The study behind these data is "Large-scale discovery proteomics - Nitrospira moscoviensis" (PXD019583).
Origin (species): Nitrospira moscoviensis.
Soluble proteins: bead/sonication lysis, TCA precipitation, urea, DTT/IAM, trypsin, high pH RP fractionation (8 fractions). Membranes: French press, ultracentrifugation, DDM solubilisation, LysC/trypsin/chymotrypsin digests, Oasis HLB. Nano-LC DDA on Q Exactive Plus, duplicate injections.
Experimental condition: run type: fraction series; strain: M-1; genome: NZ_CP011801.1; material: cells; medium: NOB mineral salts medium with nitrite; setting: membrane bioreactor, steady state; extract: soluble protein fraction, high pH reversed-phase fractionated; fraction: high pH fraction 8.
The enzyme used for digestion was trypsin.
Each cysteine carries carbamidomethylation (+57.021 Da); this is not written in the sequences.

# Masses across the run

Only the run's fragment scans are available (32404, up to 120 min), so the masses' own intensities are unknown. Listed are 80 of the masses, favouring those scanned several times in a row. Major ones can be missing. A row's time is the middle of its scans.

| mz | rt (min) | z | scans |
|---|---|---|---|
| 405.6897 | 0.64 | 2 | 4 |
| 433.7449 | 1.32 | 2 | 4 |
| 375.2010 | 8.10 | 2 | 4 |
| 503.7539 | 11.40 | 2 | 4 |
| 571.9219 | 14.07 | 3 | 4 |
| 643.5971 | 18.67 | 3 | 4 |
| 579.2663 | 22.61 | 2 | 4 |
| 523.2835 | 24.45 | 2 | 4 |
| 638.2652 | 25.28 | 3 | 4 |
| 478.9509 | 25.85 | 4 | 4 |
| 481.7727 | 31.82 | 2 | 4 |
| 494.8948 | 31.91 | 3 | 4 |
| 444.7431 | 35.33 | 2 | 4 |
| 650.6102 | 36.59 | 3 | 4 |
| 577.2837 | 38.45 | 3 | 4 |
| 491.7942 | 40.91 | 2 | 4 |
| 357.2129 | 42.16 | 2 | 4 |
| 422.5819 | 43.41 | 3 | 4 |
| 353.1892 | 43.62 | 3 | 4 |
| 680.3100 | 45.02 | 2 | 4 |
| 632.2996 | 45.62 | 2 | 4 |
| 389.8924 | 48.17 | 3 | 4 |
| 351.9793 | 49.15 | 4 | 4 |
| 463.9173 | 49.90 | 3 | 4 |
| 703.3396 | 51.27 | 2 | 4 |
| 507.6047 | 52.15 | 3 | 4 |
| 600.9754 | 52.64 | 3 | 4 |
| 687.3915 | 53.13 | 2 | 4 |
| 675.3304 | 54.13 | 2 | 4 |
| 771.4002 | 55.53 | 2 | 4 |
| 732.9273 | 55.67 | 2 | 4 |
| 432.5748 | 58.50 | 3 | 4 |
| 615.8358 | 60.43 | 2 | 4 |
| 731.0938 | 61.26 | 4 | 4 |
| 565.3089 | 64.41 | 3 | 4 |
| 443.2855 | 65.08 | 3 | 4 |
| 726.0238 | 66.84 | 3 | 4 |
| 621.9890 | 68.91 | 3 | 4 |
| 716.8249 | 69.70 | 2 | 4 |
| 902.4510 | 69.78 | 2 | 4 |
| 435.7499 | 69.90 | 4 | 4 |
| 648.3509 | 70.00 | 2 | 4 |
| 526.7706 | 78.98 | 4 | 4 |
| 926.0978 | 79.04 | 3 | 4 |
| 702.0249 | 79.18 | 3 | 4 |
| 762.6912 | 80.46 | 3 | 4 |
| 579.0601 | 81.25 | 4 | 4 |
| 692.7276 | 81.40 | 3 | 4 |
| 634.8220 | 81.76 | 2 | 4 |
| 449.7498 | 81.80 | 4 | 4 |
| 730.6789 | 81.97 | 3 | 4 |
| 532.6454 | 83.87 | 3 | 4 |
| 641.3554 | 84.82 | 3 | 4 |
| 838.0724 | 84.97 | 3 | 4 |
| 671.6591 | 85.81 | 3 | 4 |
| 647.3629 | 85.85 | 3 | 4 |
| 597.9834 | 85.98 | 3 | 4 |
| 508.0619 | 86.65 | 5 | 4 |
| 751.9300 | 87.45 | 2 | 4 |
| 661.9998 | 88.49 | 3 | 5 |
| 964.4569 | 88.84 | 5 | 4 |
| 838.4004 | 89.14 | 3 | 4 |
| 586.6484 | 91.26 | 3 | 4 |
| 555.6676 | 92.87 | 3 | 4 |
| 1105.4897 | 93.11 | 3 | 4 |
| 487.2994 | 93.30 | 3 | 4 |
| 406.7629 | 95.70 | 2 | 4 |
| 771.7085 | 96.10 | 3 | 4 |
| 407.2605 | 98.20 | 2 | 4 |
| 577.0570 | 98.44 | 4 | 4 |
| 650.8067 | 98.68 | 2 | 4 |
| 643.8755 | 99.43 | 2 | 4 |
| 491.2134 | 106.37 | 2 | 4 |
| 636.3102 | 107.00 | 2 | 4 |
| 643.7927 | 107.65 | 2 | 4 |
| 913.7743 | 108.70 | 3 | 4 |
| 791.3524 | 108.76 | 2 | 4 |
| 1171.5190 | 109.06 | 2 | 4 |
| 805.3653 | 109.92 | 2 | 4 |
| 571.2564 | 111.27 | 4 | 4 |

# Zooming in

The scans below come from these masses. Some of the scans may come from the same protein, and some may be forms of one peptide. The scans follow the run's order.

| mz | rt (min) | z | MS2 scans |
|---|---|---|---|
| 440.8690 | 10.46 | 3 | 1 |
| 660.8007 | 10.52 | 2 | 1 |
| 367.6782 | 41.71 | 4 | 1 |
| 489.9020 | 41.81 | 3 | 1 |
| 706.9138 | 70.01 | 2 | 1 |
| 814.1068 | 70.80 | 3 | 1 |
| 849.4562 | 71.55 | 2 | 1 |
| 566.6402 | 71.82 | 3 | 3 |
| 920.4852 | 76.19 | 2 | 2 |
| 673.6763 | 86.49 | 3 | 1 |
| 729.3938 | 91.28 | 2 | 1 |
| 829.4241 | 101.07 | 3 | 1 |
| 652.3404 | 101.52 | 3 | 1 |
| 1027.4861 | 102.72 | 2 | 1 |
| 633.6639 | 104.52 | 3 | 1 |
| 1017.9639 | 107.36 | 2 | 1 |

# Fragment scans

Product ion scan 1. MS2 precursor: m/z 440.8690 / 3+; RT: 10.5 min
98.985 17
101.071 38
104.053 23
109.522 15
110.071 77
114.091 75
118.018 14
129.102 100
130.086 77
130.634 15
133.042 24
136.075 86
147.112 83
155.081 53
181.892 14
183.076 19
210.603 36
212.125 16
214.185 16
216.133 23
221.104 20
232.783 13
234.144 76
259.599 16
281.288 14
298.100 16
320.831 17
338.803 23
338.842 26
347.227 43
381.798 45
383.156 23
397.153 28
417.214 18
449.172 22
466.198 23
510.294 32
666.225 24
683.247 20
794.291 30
Peptide: QAEHCGQYLSK
How sure: confident, 99%
Alternatives: none
Fragment matches: 101.071 a1; 110.071 Imm-H; 129.102 y1-H2O; 130.086 y1-NH3; 133.042 Imm-C(cam); 136.075 Imm-Y; 147.112 y1; 183.076 b2-NH3; 216.133 y2-H2O; 234.144 y2; 347.227 y3; 397.153 b7-H2O++; 449.172 b4-NH3; 466.198 b4; 510.294 y4; 666.225 b6-NH3; 683.247 b6; 794.291 b7-NH3

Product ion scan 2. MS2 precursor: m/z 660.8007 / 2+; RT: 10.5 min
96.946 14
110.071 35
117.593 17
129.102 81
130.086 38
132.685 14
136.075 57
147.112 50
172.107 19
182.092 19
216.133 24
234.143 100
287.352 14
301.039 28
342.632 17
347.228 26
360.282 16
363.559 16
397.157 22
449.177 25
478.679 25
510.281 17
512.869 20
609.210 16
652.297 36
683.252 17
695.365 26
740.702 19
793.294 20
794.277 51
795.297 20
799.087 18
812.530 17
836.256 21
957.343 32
Same neutral mass as scan 1, at another charge and at about the same time. Recurring here: scan 1's b6, y1, y2, y3 and y4.
Peptide: QAEHCGQYLSK
How sure: confident, 99%
Alternatives: none
Fragment matches: 110.071 Imm-H; 129.102 y1-H2O; 130.086 y1-NH3; 136.075 Imm-Y; 147.112 y1; 172.107 a2; 182.092 b2-H2O; 216.133 y2-H2O; 234.143 y2; 347.228 y3; 397.157 b7-H2O++; 449.177 b4-NH3; 478.679 b8-H2O++; 510.281 y4; 609.210 b5-NH3; 652.297 precursor-NH3++; 683.252 b6; 695.365 y6; 793.294 b7-H2O; 794.277 b7-NH3; 957.343 b8-NH3

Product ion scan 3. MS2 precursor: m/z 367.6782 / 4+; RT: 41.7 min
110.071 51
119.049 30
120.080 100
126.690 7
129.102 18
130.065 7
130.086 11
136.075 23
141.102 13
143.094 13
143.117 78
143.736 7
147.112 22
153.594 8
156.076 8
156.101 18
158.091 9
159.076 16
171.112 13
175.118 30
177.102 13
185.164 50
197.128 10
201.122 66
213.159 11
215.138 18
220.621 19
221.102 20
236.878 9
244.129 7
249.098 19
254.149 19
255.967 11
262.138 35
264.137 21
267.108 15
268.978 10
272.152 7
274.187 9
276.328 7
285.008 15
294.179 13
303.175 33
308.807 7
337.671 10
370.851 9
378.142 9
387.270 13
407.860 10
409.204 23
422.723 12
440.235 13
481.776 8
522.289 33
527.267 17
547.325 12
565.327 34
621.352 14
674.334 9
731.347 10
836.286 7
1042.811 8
Peptide: DIEHELGFSHGAR
How sure: confident, 99%
Alternatives: none
Fragment matches: 110.071 Imm-H; 120.080 Imm-F; 158.091 y1-NH3; 175.118 y1; 201.122 a2; 220.621 y4++; 264.137 y5++; 303.175 y3; 337.671 y6++; 370.851 y10+++; 422.723 y8++; 440.235 y4; 527.267 y5; 674.334 y6

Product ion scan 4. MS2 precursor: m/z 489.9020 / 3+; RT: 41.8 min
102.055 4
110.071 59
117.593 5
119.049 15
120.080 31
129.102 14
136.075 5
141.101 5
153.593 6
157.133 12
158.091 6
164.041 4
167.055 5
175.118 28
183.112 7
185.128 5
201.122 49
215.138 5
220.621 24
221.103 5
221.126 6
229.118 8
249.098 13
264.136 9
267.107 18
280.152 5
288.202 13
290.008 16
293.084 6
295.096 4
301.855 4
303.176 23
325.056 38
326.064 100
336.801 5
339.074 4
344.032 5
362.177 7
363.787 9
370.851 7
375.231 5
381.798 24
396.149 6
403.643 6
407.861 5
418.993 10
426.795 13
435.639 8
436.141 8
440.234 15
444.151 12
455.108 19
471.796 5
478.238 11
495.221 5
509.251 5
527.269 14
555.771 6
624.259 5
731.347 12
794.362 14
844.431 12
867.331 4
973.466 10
Same neutral mass as scan 3, at another charge and at about the same time. Shared peaks include scan 3's y1, y3, y4, y4++, y5, y5++ and y10+++.
Peptide: DIEHELGFSHGAR
How sure: confident, 99%
Alternatives: none
Fragment matches: 102.055 Imm-E; 110.071 Imm-H; 120.080 Imm-F; 158.091 y1-NH3; 175.118 y1; 201.122 a2; 220.621 y4++; 229.118 b2; 249.098 internal EH-H2O; 264.136 y5++; 267.107 internal EH; 303.176 y3; 370.851 y10+++; 396.149 internal EHE; 440.234 y4; 478.238 y9-H2O++; 495.221 b4; 509.251 y5-H2O; 527.269 y5; 555.771 y10++; 624.259 b5; 731.347 y7; 794.362 b7; 844.431 y8; 973.466 y9

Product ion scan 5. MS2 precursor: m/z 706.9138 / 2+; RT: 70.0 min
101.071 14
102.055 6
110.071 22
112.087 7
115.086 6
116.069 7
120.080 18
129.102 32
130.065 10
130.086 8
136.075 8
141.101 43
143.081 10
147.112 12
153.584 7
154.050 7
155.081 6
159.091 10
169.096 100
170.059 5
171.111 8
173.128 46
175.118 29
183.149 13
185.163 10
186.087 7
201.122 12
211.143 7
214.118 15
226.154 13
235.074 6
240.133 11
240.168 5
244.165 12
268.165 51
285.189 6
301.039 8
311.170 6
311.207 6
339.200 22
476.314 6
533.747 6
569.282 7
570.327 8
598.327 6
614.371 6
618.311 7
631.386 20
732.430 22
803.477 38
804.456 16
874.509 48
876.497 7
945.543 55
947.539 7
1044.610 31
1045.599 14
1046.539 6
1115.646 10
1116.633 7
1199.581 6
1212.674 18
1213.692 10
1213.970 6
Peptide: TVPAVAAATPFVLR
How sure: confident, 99%
Alternatives: none
Fragment matches: 112.087 Imm-R-NH3; 120.080 Imm-F; 173.128 a2; 175.118 y1; 201.122 b2; 214.118 internal AAA; 268.165 internal VPA; 339.200 internal PAVA; 614.371 y5-NH3; 631.386 y5; 732.430 y6; 803.477 y7; 874.509 y8; 945.543 y9; 1044.610 y10; 1115.646 y11

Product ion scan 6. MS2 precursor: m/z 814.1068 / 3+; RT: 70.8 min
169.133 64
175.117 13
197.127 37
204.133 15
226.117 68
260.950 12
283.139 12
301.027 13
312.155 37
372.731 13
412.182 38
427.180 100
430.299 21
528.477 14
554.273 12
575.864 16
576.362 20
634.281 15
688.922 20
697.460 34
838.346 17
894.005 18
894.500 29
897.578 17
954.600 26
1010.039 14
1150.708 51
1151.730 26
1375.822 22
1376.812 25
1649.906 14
Peptide: QVPVDDPQGEPQPVEKPGIILGK
How sure: fairly confident, 90%
Alternatives: none
Fragment matches: 204.133 y2; 283.139 internal PQG; 312.155 internal PVD; 412.182 internal PQGE; 427.180 internal PVDD; 430.299 y4; 575.864 y11++; 576.362 y11++ isotope; 697.460 y7; 894.005 y17++; 894.500 y17++ isotope; 954.600 y9; 1150.708 y11; 1375.822 y13

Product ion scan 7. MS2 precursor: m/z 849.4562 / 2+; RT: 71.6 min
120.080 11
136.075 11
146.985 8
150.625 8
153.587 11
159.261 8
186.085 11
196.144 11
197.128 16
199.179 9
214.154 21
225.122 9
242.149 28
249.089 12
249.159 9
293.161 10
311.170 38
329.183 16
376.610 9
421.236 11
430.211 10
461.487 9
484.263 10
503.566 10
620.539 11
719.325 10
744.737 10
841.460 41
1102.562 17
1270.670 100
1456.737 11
Peptide: QLSVPANFPFIHATR
How sure: fairly confident, 90%
Alternatives: none
Fragment matches: 120.080 Imm-F; 186.085 internal AN; 197.128 internal VP; 214.154 a2; 225.122 b2-NH3; 242.149 b2; 311.170 b3-H2O; 329.183 b3; 421.236 y7++; 484.263 y4; 841.460 y7; 1102.562 y9; 1270.670 y11

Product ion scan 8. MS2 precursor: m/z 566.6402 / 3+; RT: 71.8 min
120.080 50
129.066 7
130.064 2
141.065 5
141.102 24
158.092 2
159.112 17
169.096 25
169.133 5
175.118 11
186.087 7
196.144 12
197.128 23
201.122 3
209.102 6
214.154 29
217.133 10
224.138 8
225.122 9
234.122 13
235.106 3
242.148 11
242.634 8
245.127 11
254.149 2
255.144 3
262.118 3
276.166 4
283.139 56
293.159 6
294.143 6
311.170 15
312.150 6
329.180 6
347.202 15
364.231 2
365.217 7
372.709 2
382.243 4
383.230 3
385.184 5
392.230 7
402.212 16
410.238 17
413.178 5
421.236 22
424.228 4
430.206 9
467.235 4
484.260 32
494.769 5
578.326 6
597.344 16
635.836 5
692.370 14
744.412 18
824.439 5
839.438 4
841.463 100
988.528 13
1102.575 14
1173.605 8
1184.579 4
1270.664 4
Same neutral mass as scan 7, at another charge and at about the same time. Shared peaks include scan 7's b2, b3, y4, y7, y7++, y9 and y11.
Peptide: QLSVPANFPFIHATR
How sure: confident, 99%
Alternatives: none
Fragment matches: 120.080 Imm-F; 141.102 internal PA-CO; 158.092 y1-NH3; 169.096 internal PA; 169.133 internal VP-CO; 175.118 y1; 186.087 internal AN; 197.128 internal VP; 201.122 internal LS; 209.102 internal HA; 214.154 a2; 217.133 internal FP-CO; 224.138 b2-H2O; 225.122 b2-NH3; 234.122 y4-NH3++; 242.148 b2; 242.634 y4++; 245.127 internal FP; 262.118 internal NF; 276.166 y2; 283.139 internal PAN; 311.170 b3-H2O; 312.150 b3-NH3; 329.180 b3; 347.202 y3; 372.709 y6++; 410.238 b4-H2O; 421.236 y7++; 430.206 internal PANF; 467.235 y4-NH3; 484.260 y4; 494.769 y8++; 578.326 b6-H2O; 597.344 y5; 635.836 y11++; 692.370 b7-H2O; 744.412 y6; 824.439 y7-NH3; 839.438 b8-H2O; 841.463 y7; 988.528 y8; 1102.575 y9; 1173.605 y10; 1270.664 y11

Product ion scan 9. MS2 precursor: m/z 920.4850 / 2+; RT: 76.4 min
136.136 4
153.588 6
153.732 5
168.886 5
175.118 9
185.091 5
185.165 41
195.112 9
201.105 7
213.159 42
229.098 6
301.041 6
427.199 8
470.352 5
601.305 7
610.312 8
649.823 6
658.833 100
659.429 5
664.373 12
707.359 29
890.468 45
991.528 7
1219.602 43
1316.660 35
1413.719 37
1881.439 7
Peptide: VLVDPPPMTPEAGTFIR
How sure: confident, 99%
Alternatives: none
Fragment matches: 175.118 y1; 185.165 a2; 195.112 internal PP; 201.105 internal PM-CO; 213.159 b2; 229.098 internal PM; 427.199 internal PPMT; 601.305 y11-H2O++; 610.312 y11++; 649.823 y12-H2O++; 658.833 y12++; 664.373 y6; 707.359 y13++; 890.468 y8; 991.528 y9; 1219.602 y11; 1316.660 y12; 1413.719 y13

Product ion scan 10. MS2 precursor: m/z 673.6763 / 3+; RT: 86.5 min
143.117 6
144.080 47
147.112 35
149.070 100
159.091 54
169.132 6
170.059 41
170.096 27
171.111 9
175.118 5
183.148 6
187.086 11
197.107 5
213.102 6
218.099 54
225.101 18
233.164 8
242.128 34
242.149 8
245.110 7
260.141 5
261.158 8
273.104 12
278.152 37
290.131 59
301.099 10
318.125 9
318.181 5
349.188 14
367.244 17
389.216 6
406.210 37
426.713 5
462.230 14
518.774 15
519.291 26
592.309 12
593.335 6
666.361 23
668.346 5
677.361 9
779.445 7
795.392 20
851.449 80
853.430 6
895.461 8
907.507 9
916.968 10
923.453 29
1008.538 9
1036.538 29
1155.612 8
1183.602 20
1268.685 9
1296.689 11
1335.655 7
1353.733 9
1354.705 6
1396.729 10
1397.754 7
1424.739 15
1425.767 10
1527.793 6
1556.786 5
Peptide: not identified

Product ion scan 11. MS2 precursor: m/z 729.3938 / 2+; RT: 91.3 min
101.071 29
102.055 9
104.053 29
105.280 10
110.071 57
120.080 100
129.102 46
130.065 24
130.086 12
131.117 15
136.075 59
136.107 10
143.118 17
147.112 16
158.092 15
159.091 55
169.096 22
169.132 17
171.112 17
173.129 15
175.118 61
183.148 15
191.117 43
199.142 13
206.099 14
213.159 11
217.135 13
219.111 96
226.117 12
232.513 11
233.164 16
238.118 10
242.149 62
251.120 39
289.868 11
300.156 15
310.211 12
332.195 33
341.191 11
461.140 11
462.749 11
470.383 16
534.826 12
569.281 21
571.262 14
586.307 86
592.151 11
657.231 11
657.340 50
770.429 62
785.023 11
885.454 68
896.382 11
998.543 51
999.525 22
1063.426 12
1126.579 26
Peptide: AFLQLDLAPGAWR
How sure: confident, 99%
Alternatives: none
Fragment matches: 101.071 Imm-Q; 120.080 Imm-F; 158.092 y1-NH3; 159.091 Imm-W; 169.096 internal AP; 175.118 y1; 191.117 a2; 219.111 b2; 226.117 internal APG; 242.149 internal LQ; 300.156 internal DLA; 332.195 b3; 569.281 y5-NH3; 586.307 y5; 657.340 y6; 770.429 y7; 885.454 y8; 998.543 y9

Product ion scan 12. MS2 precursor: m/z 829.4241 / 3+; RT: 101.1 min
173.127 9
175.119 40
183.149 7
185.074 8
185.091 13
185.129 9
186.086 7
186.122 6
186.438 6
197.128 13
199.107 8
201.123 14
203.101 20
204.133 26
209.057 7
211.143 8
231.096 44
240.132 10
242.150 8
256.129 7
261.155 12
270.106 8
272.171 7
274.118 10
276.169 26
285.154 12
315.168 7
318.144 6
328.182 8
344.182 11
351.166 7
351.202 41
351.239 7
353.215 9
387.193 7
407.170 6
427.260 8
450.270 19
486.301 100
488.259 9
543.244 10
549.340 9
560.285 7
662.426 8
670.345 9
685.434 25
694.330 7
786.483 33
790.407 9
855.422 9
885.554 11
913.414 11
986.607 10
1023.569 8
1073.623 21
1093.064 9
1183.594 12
Peptide: FKQGDELKEEVCFVDIVVFGK
How sure: fairly confident, 90%
Alternatives: none
Fragment matches: 186.122 y2-H2O; 204.133 y2; 276.169 b2; 351.202 y3; 450.270 y4; 549.340 y5; 662.426 y6; 855.422 b14++; 1023.569 y9

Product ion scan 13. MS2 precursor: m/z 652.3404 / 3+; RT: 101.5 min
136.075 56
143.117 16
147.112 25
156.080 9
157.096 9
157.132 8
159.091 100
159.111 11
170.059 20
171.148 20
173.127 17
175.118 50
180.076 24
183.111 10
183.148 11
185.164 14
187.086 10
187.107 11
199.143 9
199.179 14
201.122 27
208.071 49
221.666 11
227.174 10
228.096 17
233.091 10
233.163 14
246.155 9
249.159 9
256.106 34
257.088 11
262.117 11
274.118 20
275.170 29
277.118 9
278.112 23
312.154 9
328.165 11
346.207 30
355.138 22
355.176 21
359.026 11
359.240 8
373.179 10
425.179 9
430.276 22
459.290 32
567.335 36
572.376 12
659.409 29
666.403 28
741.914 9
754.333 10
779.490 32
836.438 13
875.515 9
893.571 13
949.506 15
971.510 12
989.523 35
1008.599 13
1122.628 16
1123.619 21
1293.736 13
Peptide: YNFESLLVGDGTSILAGAK
How sure: confident, 99%
Alternatives: none
Fragment matches: 136.075 Imm-Y; 147.112 y1; 201.122 y2-NH3; 275.170 y3; 278.112 b2; 346.207 y4; 425.179 b3; 459.290 y5; 572.376 y6; 659.409 y7; 754.333 b6; 971.510 y11-H2O; 989.523 y11
Probable second peptide in the scan: WSVVTSGLDDILVHALAR [z=3] - 175.118 y1; 246.155 y2; 274.118 b2; 359.240 y3; 430.276 y4; 567.335 y5; 666.403 y6; 779.490 y7; 1122.628 y10

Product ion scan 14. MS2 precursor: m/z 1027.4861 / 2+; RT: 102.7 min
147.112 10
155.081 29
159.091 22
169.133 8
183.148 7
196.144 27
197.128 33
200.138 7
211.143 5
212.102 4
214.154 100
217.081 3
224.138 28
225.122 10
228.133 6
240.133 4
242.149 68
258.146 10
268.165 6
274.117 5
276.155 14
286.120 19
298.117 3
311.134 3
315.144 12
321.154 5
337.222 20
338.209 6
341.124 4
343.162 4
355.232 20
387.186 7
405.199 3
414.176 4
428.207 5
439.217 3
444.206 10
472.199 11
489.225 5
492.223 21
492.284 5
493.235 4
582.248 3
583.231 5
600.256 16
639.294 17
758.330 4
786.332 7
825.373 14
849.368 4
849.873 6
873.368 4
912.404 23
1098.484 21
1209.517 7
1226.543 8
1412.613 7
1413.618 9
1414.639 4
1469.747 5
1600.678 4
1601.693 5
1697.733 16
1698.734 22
Peptide: QILPGMWQWSWFSEEK selected as M+2
How sure: confident, 99%
Alternatives: none
Fragment matches: 147.112 y1; 155.081 internal PG; 159.091 Imm-W; 183.148 internal LP-CO; 211.143 internal LP; 214.154 a2; 217.081 internal SE; 224.138 b2-H2O; 225.122 b2-NH3; 242.149 b2; 258.146 y2-H2O; 268.165 internal LPG; 274.117 internal WS; 276.155 y2; 286.120 internal PGM; 315.144 internal WQ; 337.222 b3-H2O; 338.209 b3-NH3; 355.232 b3; 387.186 y3-H2O; 405.199 y3; 472.199 internal PGMW; 492.223 y4; 492.284 b5-NH3; 600.256 internal PGMWQ; 639.294 y5; 786.332 internal PGMWQW; 825.373 y6; 849.368 y13++; 849.873 y13++ isotope; 912.404 y7; 1098.484 y8; 1209.517 y9-NH3; 1226.543 y9; 1412.613 y10; 1413.618 y10 isotope; 1600.678 y12; 1601.693 y12 isotope; 1697.733 y13; 1698.734 y13 isotope

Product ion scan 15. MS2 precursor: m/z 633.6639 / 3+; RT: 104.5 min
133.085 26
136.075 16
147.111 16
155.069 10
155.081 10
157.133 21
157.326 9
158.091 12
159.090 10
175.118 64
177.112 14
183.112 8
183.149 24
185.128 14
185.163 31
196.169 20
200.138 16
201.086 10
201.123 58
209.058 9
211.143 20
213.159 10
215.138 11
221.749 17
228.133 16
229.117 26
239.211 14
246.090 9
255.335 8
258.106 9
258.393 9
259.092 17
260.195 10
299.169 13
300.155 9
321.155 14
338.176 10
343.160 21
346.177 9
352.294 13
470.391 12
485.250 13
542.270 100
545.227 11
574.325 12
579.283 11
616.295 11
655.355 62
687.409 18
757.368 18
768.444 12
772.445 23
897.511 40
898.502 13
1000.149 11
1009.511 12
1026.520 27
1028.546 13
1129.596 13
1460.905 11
Peptide: not identified

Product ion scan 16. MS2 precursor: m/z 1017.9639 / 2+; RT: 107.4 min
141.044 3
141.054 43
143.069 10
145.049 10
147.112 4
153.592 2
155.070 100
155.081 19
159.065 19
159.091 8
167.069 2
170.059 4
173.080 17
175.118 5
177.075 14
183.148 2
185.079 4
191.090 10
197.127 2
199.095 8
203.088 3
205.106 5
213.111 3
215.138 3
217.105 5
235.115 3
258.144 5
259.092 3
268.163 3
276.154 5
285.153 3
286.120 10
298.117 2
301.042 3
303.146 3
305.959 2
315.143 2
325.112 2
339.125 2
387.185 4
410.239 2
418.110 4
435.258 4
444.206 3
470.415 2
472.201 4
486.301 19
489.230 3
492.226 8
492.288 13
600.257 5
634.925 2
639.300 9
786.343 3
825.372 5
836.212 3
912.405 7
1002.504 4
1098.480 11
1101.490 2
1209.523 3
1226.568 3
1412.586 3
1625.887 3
Peptide: (-17.03)-QILPGMWQWSWFSEEK
How sure: fairly confident, 90%
Alternatives: none
Fragment matches: 147.112 y1; 159.091 Imm-W; 197.127 a2; 258.144 y2-H2O; 276.154 y2; 387.185 y3-H2O; 435.258 b4; 492.226 y4; 639.300 y5; 825.372 y6; 912.405 y7; 1098.480 y8; 1209.523 y9-NH3

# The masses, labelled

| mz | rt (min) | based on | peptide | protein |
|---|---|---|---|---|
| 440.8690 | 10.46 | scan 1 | QAEHCGQYLSK | ssb |
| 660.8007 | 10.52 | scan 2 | QAEHCGQYLSK | ssb |
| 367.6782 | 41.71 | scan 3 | DIEHELGFSHGAR | lolC |
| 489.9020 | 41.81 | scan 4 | DIEHELGFSHGAR | lolC |
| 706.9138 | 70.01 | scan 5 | TVPAVAAATPFVLR | lolC |
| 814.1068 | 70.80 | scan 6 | QVPVDDPQGEPQPVEKPGIILGK | lolC |
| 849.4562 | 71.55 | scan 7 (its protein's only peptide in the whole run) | QLSVPANFPFIHATR | pepP (rests on one peptide) |
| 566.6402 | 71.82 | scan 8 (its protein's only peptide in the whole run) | QLSVPANFPFIHATR | pepP (rests on one peptide) |
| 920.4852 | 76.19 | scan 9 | VLVDPPPMTPEAGTFIR | Metallo-beta-lactamase domain-containing protein (A0A0K2GAX6) |
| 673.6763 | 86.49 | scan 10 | unknown | - |
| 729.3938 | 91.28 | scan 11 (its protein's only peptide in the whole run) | AFLQLDLAPGAWR | Photosynthesis system II assembly factor Ycf48/Hcf136-like domain-containing protein (A0A0K2GA26) (rests on one peptide) |
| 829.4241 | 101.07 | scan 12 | FKQGDELKEEVCFVDIVVFGK | ssb |
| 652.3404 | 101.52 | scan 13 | YNFESLLVGDGTSILAGAK | Metallo-beta-lactamase domain-containing protein (A0A0K2GAX6) |
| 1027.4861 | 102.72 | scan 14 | QILPGMWQWSWFSEEK selected as M+2 | Metallo-beta-lactamase domain-containing protein (A0A0K2GAX6) |
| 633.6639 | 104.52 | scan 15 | unknown | - |
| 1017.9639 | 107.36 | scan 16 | (-17.03)-QILPGMWQWSWFSEEK | Metallo-beta-lactamase domain-containing protein (A0A0K2GAX6) |

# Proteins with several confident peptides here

- Scans 1, 2 and 12: 2 peptides of Single-stranded DNA-binding protein (ssb, A0A0K2G806). These scans cover residues 39-70 of its 136 residues.
- Scans 3, 4, 5 and 6: 3 peptides of Lipoprotein-releasing system, transmembrane protein LolC (lolC, A0A0K2GDK8). These scans cover residues 88-101, 150-172 and 261-273 of its 425 residues.
- Scans 9, 13, 14 and 16: 3 peptides of Metallo-beta-lactamase domain-containing protein (NITMOv2_1319, A0A0K2GAX6). These scans cover residues 3-18, 34-50 and 171-189 of its 198 residues.